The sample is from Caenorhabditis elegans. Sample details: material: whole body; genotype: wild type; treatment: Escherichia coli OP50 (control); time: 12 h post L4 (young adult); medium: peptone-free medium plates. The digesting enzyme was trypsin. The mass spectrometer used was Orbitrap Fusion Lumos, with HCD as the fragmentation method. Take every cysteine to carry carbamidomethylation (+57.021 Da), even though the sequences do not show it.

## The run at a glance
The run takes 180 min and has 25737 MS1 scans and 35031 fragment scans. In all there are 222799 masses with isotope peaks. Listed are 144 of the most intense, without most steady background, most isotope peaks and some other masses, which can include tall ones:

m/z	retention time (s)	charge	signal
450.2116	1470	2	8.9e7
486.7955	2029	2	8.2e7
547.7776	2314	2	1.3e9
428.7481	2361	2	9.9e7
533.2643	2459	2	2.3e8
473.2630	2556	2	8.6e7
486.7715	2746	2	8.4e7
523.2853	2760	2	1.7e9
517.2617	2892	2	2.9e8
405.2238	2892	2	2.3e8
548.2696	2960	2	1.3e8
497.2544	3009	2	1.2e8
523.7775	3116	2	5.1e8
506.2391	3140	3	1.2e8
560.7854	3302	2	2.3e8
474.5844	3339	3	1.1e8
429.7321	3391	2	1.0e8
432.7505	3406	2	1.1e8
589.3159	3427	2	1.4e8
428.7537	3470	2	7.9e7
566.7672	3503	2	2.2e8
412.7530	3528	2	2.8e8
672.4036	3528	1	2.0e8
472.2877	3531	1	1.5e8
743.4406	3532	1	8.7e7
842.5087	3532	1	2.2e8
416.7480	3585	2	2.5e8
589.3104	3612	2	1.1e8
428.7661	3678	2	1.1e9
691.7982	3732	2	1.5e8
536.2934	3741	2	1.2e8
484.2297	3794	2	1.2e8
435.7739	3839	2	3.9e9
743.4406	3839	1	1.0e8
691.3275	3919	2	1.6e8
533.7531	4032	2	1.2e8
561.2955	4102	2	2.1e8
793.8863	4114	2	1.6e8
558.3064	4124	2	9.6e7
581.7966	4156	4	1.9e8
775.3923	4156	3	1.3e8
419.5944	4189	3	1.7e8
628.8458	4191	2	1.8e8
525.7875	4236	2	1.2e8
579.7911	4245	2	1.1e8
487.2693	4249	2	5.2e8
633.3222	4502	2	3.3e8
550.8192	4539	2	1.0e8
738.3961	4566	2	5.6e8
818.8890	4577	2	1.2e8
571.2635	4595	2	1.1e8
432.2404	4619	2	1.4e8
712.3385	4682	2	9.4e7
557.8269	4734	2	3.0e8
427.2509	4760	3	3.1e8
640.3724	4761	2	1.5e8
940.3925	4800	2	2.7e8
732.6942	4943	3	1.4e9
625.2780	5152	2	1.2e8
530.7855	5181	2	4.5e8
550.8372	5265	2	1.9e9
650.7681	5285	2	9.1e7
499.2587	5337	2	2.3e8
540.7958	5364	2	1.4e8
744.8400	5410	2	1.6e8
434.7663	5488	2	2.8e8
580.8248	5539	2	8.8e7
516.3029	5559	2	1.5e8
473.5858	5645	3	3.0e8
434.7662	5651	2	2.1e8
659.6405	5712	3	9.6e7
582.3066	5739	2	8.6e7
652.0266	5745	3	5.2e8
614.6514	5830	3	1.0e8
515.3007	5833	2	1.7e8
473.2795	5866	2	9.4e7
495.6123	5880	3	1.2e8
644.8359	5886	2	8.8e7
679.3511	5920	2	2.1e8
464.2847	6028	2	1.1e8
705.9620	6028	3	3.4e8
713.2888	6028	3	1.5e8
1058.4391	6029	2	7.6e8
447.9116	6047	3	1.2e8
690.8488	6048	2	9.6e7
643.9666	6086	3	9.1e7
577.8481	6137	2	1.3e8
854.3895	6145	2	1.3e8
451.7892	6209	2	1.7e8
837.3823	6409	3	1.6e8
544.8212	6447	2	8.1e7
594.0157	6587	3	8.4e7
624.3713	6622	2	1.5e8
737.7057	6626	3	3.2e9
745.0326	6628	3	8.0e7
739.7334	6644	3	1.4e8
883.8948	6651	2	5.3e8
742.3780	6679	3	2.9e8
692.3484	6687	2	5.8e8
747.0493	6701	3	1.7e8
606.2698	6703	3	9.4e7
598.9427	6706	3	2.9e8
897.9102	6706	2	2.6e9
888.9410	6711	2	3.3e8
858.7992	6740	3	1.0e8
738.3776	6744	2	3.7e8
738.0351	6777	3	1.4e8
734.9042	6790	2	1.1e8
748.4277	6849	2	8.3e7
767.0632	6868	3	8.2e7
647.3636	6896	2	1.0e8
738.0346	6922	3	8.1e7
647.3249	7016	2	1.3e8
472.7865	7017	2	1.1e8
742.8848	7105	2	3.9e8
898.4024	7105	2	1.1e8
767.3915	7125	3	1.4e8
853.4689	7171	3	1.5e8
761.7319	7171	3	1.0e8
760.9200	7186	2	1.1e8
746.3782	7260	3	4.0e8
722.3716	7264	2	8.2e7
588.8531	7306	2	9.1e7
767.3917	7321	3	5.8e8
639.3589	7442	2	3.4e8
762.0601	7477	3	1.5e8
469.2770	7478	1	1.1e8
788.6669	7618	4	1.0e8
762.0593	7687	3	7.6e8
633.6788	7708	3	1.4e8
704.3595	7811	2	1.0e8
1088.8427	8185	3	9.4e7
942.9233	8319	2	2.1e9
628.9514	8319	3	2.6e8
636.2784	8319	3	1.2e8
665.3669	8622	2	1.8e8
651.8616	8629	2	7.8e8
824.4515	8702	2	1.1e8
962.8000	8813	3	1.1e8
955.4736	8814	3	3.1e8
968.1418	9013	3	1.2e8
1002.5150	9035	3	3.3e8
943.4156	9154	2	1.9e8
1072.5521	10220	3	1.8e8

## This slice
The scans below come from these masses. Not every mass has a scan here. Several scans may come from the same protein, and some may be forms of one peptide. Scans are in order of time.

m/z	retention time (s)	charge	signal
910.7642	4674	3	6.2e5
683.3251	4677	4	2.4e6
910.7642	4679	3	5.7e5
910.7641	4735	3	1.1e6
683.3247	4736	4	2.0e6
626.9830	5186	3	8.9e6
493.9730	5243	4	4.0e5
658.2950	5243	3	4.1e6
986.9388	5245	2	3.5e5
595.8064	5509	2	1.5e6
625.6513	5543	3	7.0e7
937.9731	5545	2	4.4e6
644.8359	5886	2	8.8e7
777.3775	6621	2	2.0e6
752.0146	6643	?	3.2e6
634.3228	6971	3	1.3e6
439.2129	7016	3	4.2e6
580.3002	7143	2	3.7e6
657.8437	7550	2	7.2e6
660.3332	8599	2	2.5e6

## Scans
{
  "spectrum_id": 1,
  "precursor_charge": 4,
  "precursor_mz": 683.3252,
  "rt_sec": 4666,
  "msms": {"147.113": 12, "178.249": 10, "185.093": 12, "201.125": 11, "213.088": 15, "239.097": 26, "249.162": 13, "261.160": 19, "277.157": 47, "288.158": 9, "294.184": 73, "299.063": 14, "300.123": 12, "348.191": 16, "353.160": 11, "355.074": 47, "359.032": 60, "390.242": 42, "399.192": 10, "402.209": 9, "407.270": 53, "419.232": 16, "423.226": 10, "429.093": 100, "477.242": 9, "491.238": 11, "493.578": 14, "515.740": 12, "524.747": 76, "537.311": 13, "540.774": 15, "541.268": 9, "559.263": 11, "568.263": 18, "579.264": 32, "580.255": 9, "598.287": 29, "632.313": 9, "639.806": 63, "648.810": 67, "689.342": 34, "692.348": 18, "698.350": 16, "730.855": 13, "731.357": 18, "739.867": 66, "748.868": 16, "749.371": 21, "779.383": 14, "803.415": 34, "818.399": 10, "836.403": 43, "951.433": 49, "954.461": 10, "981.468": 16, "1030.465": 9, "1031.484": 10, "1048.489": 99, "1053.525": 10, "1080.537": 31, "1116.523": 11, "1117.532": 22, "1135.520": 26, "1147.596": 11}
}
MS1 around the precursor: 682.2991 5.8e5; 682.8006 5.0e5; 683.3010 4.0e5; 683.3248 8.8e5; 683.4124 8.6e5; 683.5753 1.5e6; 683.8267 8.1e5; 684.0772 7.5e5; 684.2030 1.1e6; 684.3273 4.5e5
Top candidate: TNHIGHTGYVN(deam)TVTVSPDGSLCASGGK
Est. probability: 98%
What each peak is:
| m/z | ion |
|---|---|
| 1048.489 | y(11) |
| 524.747 | y(11)++ |
| 648.810 | b(12)++ |
| 739.867 | b(14)-H2O++ |
| 639.806 | b(12)-H2O++ |
| 951.433 | y(10) |
| 836.403 | y(9) |
| 689.342 | b(13)-H2O++ |
| 579.264 | y(6) |
| 1080.537 | b(10) |
| 598.287 | b(11)++ |
| 1135.520 | y(12) |
| 749.371 | b(14)++ isotope |
| 261.160 | y(3) |
| 692.348 | y(7) |
| 568.263 | y(12)++ |
| 698.350 | b(13)++ |
| 348.191 | y(4) |
| 748.868 | b(14)++ |
| 419.232 | y(5) |
| 981.468 | b(9) |
| 213.088 | internal PD |
| 540.774 | b(10)++ |
| 779.383 | y(8) |
| 147.113 | y(1) |
| 515.740 | y(11)-H2O++ |
| 300.123 | internal SPD |
| 185.093 | internal SP |
| 491.238 | b(9)++ |
| 201.125 | internal TV |
| 559.263 | y(12)-H2O++ |
| 353.160 | b(3) |
| 818.399 | b(8) |
| 399.192 | b(11)+++ |
| 288.158 | internal TVS |
| 632.313 | b(18)+++ |

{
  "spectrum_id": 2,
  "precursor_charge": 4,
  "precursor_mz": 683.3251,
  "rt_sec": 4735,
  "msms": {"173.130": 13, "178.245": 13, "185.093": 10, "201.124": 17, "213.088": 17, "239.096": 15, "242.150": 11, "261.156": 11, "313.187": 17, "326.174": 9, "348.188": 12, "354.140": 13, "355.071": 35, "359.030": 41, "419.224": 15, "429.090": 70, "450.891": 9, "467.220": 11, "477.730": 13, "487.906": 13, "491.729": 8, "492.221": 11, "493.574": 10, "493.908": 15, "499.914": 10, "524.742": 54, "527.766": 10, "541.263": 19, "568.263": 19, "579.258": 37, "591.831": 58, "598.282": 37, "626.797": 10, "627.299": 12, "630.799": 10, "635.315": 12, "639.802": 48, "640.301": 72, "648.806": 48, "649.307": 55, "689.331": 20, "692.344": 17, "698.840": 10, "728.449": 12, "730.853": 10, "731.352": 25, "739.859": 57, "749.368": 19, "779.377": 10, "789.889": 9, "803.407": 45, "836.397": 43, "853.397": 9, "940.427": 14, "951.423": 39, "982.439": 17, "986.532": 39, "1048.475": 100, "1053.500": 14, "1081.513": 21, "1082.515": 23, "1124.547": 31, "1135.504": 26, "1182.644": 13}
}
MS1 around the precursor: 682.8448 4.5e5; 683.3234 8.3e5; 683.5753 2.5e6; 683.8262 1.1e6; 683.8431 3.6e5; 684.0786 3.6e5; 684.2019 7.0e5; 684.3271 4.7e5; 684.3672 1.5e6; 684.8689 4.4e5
The same precursor as scan 1. A modification may sit on another residue here, which would move the fragments between the two sites. Recurring here: that scan's y(7), y(8), y(9), y(10), y(11), y(11)++, y(12) and y(12)++.
Top candidate: TN(deam)HIGHTGYVNTVTVSPDGSLCASGGK
Est. probability: 95%
What each peak is:
| m/z | ion |
|---|---|
| 1048.475 | y(11) |
| 640.301 | b(12)-NH3++ |
| 739.859 | b(14)-H2O++ |
| 649.307 | b(12)++ isotope |
| 524.742 | y(11)++ |
| 639.802 | b(12)-H2O++ |
| 648.806 | b(12)++ |
| 836.397 | y(9) |
| 951.423 | y(10) |
| 579.258 | y(6) |
| 598.282 | b(11)++ |
| 1135.504 | y(12) |
| 1082.515 | b(10) isotope |
| 1081.513 | b(10) |
| 689.331 | b(13)-H2O++ |
| 568.263 | y(12)++ |
| 541.263 | b(10)++ |
| 982.439 | b(9) |
| 692.344 | y(7) |
| 213.088 | internal PD |
| 201.124 | internal TV |
| 419.224 | y(5) |
| 354.140 | b(3) |
| 173.130 | internal TV-CO |
| 348.188 | y(4) |
| 467.220 | b(4) |
| 261.156 | y(3) |
| 185.093 | internal SP |
| 779.377 | y(8) |
| 789.889 | b(15)-NH3++ |
| 491.729 | b(9)++ |

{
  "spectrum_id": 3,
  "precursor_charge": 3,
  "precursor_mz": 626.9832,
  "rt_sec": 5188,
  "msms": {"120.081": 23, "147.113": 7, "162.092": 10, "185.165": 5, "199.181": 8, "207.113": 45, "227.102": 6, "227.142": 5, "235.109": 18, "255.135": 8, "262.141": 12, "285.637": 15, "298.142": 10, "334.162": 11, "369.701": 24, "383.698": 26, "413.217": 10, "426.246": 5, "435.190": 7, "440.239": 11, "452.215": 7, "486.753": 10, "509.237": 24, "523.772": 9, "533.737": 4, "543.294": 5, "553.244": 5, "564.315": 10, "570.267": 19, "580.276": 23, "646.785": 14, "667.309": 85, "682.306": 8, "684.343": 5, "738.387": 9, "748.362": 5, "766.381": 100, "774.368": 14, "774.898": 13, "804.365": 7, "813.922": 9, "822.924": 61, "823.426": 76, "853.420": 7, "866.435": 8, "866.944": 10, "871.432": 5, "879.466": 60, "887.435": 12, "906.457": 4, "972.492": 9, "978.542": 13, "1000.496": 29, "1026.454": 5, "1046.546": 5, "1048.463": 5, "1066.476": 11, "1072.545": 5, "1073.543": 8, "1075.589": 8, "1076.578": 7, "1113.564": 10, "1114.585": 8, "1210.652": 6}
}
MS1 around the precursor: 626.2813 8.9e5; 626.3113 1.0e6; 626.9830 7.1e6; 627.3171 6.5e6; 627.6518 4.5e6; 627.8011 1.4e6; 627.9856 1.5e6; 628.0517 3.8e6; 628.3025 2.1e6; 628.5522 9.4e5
Top candidate: FSPSNRDPVIVSAGW(kyn)DK
Est. probability: 90%
What each peak is:
| m/z | ion |
|---|---|
| 766.381 | y(7) |
| 667.309 | y(6) |
| 823.426 | y(15)++ isotope |
| 822.924 | y(15)++ |
| 879.466 | y(8) |
| 207.113 | a(2) |
| 1000.496 | b(9) |
| 383.698 | y(7)++ |
| 509.237 | y(4) |
| 120.081 | immonium F |
| 580.276 | y(5) |
| 570.267 | internal PSNRD |
| 235.109 | b(2) |
| 978.542 | y(9) |
| 262.141 | y(2) |
| 334.162 | y(6)++ |
| 440.239 | y(8)++ |
| 1113.564 | b(10) |
| 866.944 | y(16)++ isotope |
| 972.492 | a(9) |
| 813.922 | y(15)-H2O++ |
| 1075.589 | y(10) |
| 866.435 | y(16)++ |
| 452.215 | y(3) |
| 435.190 | y(3)-NH3 |
| 804.365 | b(7) |
| 147.113 | y(1) |
| 748.362 | y(7)-H2O |

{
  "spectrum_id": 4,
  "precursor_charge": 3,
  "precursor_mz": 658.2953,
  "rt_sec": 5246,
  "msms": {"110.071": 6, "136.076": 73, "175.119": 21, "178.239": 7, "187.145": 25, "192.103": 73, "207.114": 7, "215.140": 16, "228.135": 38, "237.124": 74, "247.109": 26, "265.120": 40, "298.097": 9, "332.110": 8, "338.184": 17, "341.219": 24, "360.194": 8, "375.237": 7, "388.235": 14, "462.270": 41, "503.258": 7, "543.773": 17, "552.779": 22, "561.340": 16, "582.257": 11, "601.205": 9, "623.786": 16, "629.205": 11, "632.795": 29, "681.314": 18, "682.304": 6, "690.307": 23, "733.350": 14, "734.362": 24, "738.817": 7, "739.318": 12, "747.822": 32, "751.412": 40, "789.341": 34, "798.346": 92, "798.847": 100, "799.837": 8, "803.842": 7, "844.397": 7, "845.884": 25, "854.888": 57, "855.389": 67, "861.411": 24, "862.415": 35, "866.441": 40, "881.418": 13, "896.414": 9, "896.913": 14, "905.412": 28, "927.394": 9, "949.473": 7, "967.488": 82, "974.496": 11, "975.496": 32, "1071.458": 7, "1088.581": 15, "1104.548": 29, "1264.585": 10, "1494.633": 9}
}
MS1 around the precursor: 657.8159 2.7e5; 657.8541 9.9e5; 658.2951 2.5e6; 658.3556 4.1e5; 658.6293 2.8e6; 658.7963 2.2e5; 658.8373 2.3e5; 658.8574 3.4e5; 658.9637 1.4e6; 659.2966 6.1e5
Top candidate: YTITDDCHTDW(kyn)VSTVR
Est. probability: 90%
What each peak is:
| m/z | ion |
|---|---|
| 798.847 | y(13)++ isotope |
| 798.346 | y(13)++ |
| 967.488 | y(8) |
| 237.124 | a(2) |
| 136.076 | immonium Y |
| 855.389 | y(14)++ isotope |
| 854.888 | y(14)++ |
| 462.270 | y(4) |
| 751.412 | y(6) |
| 265.120 | b(2) |
| 866.441 | y(7) |
| 789.341 | y(13)-H2O++ |
| 747.822 | y(12)++ |
| 632.795 | y(10)++ |
| 1104.548 | y(9) |
| 905.412 | y(15)++ |
| 247.109 | b(2)-H2O |
| 187.145 | internal TI-CO |
| 845.884 | y(14)-H2O++ |
| 690.307 | y(11)++ |
| 552.779 | y(9)++ |
| 175.119 | y(1) |
| 543.773 | y(9)-H2O++ |
| 623.786 | y(10)-H2O++ |
| 561.340 | y(5) |
| 215.140 | internal TI |
| 896.913 | y(15)-H2O++ isotope |
| 1264.585 | y(10) |
| 1494.633 | y(12) |
| 896.414 | y(15)-H2O++ |
| 298.097 | internal CH |
| 332.110 | internal TDD |
| 360.194 | b(3)-H2O |
| 799.837 | b(13)++ |
| 949.473 | y(8)-H2O |
| 375.237 | y(3) |
| 738.817 | y(12)-H2O++ |
| 110.071 | immonium H |

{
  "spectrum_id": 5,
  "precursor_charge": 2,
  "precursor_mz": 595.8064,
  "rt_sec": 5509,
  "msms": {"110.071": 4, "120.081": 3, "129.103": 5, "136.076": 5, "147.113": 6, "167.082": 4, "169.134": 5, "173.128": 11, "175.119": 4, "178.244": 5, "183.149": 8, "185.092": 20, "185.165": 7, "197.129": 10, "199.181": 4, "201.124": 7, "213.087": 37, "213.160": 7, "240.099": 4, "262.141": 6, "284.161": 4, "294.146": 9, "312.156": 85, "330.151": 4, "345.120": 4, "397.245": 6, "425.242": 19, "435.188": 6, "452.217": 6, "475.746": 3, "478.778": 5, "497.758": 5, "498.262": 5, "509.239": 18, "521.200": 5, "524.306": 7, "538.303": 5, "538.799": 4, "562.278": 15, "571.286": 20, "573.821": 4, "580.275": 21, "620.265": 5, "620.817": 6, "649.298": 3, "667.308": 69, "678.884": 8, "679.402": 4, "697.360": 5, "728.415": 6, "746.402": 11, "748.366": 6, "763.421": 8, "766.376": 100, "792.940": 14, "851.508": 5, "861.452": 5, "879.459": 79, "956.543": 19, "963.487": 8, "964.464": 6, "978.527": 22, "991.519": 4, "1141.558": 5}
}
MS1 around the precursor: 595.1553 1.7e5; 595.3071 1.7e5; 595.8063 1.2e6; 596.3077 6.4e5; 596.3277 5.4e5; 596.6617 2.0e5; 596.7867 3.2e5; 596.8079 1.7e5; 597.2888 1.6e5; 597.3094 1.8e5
Relative to scan 3, the neutral mass is about 688.33 Da lighter. Shared peaks include that scan's y(2), y(3), y(4), y(5), y(6), y(7), y(8) and y(9). Moved by the same mass: that scan's b(10) to 425.242 (b(4) here).
Top candidate: DPVIVSAGW(kyn)DK
Est. probability: 90%
What each peak is:
| m/z | ion |
|---|---|
| 766.376 | y(7) |
| 312.156 | b(3) |
| 879.459 | y(8) |
| 667.308 | y(6) |
| 213.087 | b(2) |
| 978.527 | y(9) |
| 580.275 | y(5) |
| 185.092 | a(2) |
| 425.242 | b(4) |
| 509.239 | y(4) |
| 197.129 | internal PV |
| 294.146 | b(3)-H2O |
| 185.165 | internal VI-CO |
| 524.306 | b(5) |
| 213.160 | internal VI |
| 435.188 | y(3)-NH3 |
| 262.141 | y(2) |
| 397.245 | a(4) |
| 147.113 | y(1) |
| 452.217 | y(3) |
| 748.366 | y(7)-H2O |
| 169.134 | internal PV-CO |
| 129.103 | y(1)-H2O |
| 861.452 | y(8)-H2O |
| 284.161 | a(3) |
| 649.298 | y(6)-H2O |

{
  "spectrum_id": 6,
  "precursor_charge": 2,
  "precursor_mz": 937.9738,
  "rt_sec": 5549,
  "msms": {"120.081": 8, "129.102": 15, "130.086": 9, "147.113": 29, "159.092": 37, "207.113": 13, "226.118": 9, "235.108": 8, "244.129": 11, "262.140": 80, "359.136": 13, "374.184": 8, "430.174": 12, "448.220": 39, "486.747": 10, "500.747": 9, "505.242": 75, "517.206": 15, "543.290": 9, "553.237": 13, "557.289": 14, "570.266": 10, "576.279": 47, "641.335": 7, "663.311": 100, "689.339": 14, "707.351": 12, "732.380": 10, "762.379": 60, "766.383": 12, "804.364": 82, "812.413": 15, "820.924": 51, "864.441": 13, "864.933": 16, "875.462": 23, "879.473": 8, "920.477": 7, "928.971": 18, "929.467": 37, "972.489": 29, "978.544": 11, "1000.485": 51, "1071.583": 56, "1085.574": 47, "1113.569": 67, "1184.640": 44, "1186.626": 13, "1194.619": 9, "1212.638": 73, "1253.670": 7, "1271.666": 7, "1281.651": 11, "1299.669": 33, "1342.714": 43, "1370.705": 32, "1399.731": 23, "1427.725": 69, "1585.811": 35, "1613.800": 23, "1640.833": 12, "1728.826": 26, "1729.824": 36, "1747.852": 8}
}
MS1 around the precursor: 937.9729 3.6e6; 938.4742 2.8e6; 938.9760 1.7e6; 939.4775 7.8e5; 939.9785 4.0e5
Against scan 3, the neutral mass is about 3.99 Da lighter. The peaks in common include that scan's b(2), b(7), b(9), b(10), y(1) and y(2). Shifted by that mass: that scan's y(3) to 448.220, y(4) to 505.242, y(5) to 576.279, y(6) to 663.311, y(7) to 762.379.
Top candidate: FSPSNRDPVIVSAGWDK
Est. probability: 99%
What each peak is:
| m/z | ion |
|---|---|
| 663.311 | y(6) |
| 804.364 | b(7) |
| 262.140 | y(2) |
| 505.242 | y(4) |
| 1212.638 | b(11) |
| 1427.725 | b(14) |
| 1113.569 | b(10) |
| 762.379 | y(7) |
| 1071.583 | y(10) |
| 820.924 | y(15)++ |
| 1000.485 | b(9) |
| 576.279 | y(5) |
| 1085.574 | a(10) |
| 1184.640 | a(11) |
| 1342.714 | y(12) |
| 448.220 | y(3) |
| 929.467 | precursor-NH3++ |
| 159.092 | immonium W |
| 1729.824 | b(16) isotope |
| 1585.811 | a(15) |
| 1299.669 | b(12) |
| 1370.705 | b(13) |
| 147.113 | y(1) |
| 972.489 | a(9) |
| 1728.826 | b(16) |
| 1399.731 | a(14) |
| 1613.800 | b(15) |
| 875.462 | y(8) |
| 928.971 | precursor-H2O++ |
| 812.413 | y(15)-NH3++ |
| 129.102 | y(1)-H2O |
| 557.289 | b(10)++ |
| 689.339 | b(6) |
| 864.441 | y(16)++ |
| 207.113 | a(2) |
| 359.136 | internal GWD |
| 1640.833 | y(15) |
| 430.174 | internal AGWD |
| 1281.651 | b(12)-H2O |
| 244.129 | y(2)-H2O |
| 570.266 | internal PSNRD |
| 500.747 | b(9)++ |
| 130.086 | y(1)-NH3 |
| 1194.619 | b(11)-H2O |
| 120.081 | immonium F |
| 235.108 | b(2) |
| 641.335 | b(12)-H2O++ |

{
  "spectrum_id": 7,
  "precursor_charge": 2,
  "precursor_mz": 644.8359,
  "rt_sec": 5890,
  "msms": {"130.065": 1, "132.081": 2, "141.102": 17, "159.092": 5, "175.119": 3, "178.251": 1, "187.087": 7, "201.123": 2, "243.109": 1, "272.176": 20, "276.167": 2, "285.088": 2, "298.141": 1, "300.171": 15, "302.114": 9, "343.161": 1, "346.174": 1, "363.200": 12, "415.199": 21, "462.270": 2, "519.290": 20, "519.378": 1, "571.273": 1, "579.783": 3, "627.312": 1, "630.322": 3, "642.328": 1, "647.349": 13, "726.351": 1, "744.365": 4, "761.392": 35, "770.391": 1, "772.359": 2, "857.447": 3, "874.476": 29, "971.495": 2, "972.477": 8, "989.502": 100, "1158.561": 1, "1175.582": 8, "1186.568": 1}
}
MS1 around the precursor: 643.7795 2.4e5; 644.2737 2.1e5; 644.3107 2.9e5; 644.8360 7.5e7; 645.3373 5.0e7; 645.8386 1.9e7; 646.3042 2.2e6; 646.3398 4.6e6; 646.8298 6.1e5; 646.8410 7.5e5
Top candidate: LWDLNQGVSTR
Est. probability: 99%
What each peak is:
| m/z | ion |
|---|---|
| 989.502 | y(9) |
| 761.392 | y(7) |
| 874.476 | y(8) |
| 415.199 | b(3) |
| 519.290 | y(5) |
| 272.176 | a(2) |
| 300.171 | b(2) |
| 647.349 | y(6) |
| 363.200 | y(3) |
| 302.114 | internal WD |
| 1175.582 | y(10) |
| 972.477 | y(9)-NH3 |
| 159.092 | immonium W |
| 744.365 | y(7)-NH3 |
| 857.447 | y(8)-NH3 |
| 579.783 | y(10)-NH3++ |
| 630.322 | y(6)-NH3 |
| 175.119 | y(1) |
| 462.270 | y(4) |
| 971.495 | y(9)-H2O |
| 276.167 | y(2) |
| 1158.561 | y(10)-NH3 |
| 243.109 | internal NQ |
| 343.161 | internal DLN |
| 346.174 | y(3)-NH3 |
| 770.391 | b(6) |
| 642.328 | b(5) |

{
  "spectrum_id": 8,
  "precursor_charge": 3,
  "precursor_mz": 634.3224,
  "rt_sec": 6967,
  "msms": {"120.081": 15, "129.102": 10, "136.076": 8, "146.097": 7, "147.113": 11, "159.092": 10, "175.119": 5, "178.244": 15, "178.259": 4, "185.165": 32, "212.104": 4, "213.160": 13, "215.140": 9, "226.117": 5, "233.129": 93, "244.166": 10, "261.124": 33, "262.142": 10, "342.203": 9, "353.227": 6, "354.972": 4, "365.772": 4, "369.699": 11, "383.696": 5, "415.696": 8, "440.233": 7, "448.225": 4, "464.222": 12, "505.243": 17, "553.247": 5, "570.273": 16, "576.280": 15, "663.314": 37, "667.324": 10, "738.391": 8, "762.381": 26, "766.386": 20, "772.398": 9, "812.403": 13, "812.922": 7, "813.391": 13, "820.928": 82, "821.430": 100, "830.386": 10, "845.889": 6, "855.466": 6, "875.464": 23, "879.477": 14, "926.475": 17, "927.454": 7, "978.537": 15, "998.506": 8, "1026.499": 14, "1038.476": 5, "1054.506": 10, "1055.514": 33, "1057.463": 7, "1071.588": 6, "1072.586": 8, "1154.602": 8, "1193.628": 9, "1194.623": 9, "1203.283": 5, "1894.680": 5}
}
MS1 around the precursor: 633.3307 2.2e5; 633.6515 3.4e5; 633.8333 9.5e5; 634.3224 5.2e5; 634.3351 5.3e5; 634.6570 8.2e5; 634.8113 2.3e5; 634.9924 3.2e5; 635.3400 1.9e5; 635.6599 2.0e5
Relative to scan 6, the neutral mass is about 26.01 Da heavier. The peaks in common include scan 6's y(3), y(4), y(5), y(6), y(7), y(8), y(10) and y(15)++. Moved by the same mass: scan 6's b(2) to 261.124, b(7) to 830.386, b(9) to 1026.499.
Top candidate: (+26)-FSPSNRDPVIVSAGWDK
Est. probability: 80%
What each peak is:
| m/z | ion |
|---|---|
| 821.430 | y(15)++ isotope |
| 233.129 | a(2) |
| 820.928 | y(15)++ |
| 663.314 | y(6) |
| 261.124 | b(2) |
| 185.165 | internal VI-CO |
| 762.381 | y(7) |
| 875.464 | y(8) |
| 505.243 | y(4) |
| 120.081 | immonium F |
| 576.280 | y(5) |
| 1026.499 | b(9) |
| 213.160 | internal VI |
| 812.403 | y(15)-NH3++ |
| 464.222 | b(8)++ |
| 147.113 | y(1) |
| 262.142 | y(2) |
| 129.102 | y(1)-H2O |
| 830.386 | b(7) |
| 159.092 | immonium W |
| 667.324 | internal PSNRDP |
| 772.398 | y(14)++ |
| 415.696 | b(7)++ |
| 998.506 | a(9) |
| 146.097 | a(1) |
| 1071.588 | y(10) |
| 448.225 | y(3) |

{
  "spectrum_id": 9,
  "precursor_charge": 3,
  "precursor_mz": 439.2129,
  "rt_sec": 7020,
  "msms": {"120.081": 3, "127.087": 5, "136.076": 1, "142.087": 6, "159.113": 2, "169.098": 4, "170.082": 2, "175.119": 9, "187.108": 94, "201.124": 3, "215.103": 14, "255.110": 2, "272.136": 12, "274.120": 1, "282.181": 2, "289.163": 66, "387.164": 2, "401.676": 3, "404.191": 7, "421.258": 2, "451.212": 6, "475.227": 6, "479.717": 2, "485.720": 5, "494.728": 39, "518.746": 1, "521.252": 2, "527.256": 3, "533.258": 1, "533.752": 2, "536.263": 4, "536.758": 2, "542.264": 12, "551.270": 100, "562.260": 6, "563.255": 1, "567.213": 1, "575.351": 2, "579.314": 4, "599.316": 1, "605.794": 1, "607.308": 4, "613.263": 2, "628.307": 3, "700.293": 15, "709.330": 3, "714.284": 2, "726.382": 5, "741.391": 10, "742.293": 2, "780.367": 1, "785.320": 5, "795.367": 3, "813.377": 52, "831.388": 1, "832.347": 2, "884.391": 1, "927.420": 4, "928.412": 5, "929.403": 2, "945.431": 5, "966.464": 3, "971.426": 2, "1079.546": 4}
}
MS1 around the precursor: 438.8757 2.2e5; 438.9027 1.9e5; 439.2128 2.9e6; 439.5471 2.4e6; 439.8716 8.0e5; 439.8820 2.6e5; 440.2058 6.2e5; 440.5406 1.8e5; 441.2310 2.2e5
Top candidate: none found

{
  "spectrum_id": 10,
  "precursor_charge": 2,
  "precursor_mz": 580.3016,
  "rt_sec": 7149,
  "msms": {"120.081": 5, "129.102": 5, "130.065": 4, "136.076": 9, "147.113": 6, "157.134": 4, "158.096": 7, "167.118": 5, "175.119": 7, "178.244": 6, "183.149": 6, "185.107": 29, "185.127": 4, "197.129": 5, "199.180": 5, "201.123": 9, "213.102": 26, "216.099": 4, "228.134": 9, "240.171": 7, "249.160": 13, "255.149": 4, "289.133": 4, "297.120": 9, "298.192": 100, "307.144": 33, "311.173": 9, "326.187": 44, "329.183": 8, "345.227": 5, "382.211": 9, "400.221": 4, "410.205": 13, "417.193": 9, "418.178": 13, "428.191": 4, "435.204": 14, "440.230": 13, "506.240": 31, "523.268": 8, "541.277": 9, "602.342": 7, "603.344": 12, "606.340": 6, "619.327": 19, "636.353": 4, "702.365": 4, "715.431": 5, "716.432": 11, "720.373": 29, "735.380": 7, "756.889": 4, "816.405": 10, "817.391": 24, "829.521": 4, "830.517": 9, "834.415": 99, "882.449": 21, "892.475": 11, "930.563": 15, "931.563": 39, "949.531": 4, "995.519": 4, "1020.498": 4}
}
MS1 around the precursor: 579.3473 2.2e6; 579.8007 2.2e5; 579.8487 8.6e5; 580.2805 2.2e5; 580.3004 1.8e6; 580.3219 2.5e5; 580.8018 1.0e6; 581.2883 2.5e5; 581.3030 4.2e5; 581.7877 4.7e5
Top candidate: (+26)-LWNTLAQCK
Est. probability: 85%
What each peak is:
| m/z | ion |
|---|---|
| 298.192 | a(2) |
| 834.415 | y(7) |
| 326.187 | b(2) |
| 307.144 | y(2) |
| 506.240 | y(4) |
| 720.373 | y(6) |
| 817.391 | y(7)-NH3 |
| 619.327 | y(5) |
| 435.204 | y(3) |
| 440.230 | b(3) |
| 418.178 | y(3)-NH3 |
| 816.405 | y(7)-H2O |
| 541.277 | b(4) |
| 417.193 | y(3)-H2O |
| 311.173 | internal NTL-H2O |
| 329.183 | internal NTL |
| 523.268 | b(4)-H2O |
| 147.113 | y(1) |
| 129.102 | y(1)-H2O |
| 216.099 | internal NT |
| 185.127 | internal LA |
| 157.134 | internal LA-CO |
| 636.353 | b(5)-H2O |
| 400.221 | internal NTLA |
| 702.365 | y(6)-H2O |
| 289.133 | y(2)-H2O |
| 1020.498 | y(8) |

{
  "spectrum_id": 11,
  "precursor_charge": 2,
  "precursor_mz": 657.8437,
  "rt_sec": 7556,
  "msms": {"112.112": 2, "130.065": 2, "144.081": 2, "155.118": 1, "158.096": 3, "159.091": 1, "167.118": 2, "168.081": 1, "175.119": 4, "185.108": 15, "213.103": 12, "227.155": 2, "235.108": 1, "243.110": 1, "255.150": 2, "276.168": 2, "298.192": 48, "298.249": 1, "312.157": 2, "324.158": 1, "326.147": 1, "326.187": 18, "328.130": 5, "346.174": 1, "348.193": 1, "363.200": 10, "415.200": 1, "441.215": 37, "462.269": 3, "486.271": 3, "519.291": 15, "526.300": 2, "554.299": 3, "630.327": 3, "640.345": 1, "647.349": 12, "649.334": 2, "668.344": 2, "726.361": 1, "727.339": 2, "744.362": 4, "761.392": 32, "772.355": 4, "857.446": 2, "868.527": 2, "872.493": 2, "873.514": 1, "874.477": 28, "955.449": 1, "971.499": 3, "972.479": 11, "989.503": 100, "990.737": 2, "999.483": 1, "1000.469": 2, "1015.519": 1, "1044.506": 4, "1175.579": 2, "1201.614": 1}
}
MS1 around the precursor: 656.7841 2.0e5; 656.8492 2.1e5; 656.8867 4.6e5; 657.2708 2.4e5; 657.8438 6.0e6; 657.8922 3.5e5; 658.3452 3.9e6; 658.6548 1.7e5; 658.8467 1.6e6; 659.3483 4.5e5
Against scan 7, the neutral mass is about 26.02 Da heavier. Recurring here: scan 7's y(3), y(4), y(5), y(6), y(7), y(8), y(9) and y(10). Shifted by that mass: scan 7's b(2) to 326.187, b(3) to 441.215, b(5) to 668.344.
Top candidate: (+26)-LWDLNQGVSTR
Est. probability: 85%
What each peak is:
| m/z | ion |
|---|---|
| 989.503 | y(9) |
| 298.192 | a(2) |
| 441.215 | b(3) |
| 761.392 | y(7) |
| 874.477 | y(8) |
| 326.187 | b(2) |
| 519.291 | y(5) |
| 647.349 | y(6) |
| 972.479 | y(9)-NH3 |
| 363.200 | y(3) |
| 744.362 | y(7)-NH3 |
| 175.119 | y(1) |
| 630.327 | y(6)-NH3 |
| 554.299 | b(4) |
| 971.499 | y(9)-H2O |
| 462.269 | y(4) |
| 857.446 | y(8)-NH3 |
| 1175.579 | y(10) |
| 276.168 | y(2) |
| 526.300 | a(4) |
| 668.344 | b(5) |
| 112.112 | a(1) |
| 649.334 | precursor-NH3++ |
| 159.091 | immonium W |
| 415.200 | internal WDL |
| 346.174 | y(3)-NH3 |
| 640.345 | a(5) |
| 243.110 | internal NQ |

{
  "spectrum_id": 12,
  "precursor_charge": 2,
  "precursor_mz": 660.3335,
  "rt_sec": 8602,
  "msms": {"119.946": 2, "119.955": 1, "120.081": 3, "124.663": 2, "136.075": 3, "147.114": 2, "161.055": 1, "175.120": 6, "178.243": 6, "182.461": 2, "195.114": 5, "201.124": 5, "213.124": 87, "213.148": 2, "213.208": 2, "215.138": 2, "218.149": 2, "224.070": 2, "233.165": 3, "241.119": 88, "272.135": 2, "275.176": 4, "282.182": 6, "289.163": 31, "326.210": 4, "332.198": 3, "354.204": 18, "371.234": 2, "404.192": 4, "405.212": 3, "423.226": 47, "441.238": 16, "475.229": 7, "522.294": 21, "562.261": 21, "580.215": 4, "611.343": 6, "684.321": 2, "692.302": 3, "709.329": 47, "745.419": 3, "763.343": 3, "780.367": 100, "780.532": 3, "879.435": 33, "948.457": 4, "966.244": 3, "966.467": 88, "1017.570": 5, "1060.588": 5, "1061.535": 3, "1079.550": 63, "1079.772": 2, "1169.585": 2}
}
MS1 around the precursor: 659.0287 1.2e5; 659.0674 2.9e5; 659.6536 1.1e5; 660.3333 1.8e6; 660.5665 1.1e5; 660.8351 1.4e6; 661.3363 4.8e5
Top candidate: (+26)-DVLSVAFSADNR
Est. probability: 85%
What each peak is:
| m/z | ion |
|---|---|
| 780.367 | y(7) |
| 241.119 | b(2) |
| 966.467 | y(9) |
| 213.124 | a(2) |
| 1079.550 | y(10) |
| 423.226 | b(4)-H2O |
| 709.329 | y(6) |
| 879.435 | y(8) |
| 289.163 | y(2) |
| 562.261 | y(5) |
| 522.294 | b(5)-H2O |
| 354.204 | b(3) |
| 441.238 | b(4) |
| 475.229 | y(4) |
| 611.343 | b(6) |
| 175.120 | y(1) |
| 201.124 | internal LS |
| 948.457 | y(9)-H2O |
| 326.210 | a(3) |
| 404.192 | y(3) |
| 120.081 | immonium F |
| 763.343 | y(7)-NH3 |
| 1061.535 | y(10)-H2O |
| 405.212 | internal SVAF |
| 692.302 | y(6)-NH3 |
| 371.234 | internal LSVA |
| 272.135 | y(2)-NH3 |

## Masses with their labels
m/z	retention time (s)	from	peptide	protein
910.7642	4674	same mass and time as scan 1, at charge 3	TNHIGHTGYVN(deam)TVTVSPDGSLCASGGK	rack-1
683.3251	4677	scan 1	TNHIGHTGYVN(deam)TVTVSPDGSLCASGGK	rack-1
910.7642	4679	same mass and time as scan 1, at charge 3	TNHIGHTGYVN(deam)TVTVSPDGSLCASGGK	rack-1
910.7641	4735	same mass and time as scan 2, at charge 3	TN(deam)HIGHTGYVNTVTVSPDGSLCASGGK	rack-1
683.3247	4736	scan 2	TN(deam)HIGHTGYVNTVTVSPDGSLCASGGK	rack-1
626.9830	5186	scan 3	FSPSNRDPVIVSAGW(kyn)DK	rack-1
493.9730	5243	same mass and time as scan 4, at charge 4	YTITDDCHTDW(kyn)VSTVR	rack-1
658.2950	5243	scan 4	YTITDDCHTDW(kyn)VSTVR	rack-1
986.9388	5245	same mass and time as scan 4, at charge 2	YTITDDCHTDW(kyn)VSTVR	rack-1
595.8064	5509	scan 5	DPVIVSAGW(kyn)DK	rack-1
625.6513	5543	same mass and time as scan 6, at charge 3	FSPSNRDPVIVSAGWDK	rack-1
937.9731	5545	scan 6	FSPSNRDPVIVSAGWDK	rack-1
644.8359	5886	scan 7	LWDLNQGVSTR	rack-1
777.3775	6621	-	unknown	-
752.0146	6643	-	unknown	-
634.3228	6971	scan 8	(+26)-FSPSNRDPVIVSAGWDK (uncertain)	rack-1, if the peptide is right
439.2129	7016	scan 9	unknown	-
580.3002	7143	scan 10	(+26)-LWNTLAQCK	rack-1
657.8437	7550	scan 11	(+26)-LWDLNQGVSTR	rack-1
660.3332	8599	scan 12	(+26)-DVLSVAFSADNR	rack-1

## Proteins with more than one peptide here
- Scans 1, 2, 3, 4, 5, 6, 7, 10, 11 and 12: 7 peptides of Small ribosomal subunit protein RACK1 (rack-1, Q21215). These scans cover residues 95-105, 113-124, 137-178 and 192-218 of its 325 residues. Scan 8 may belong here too.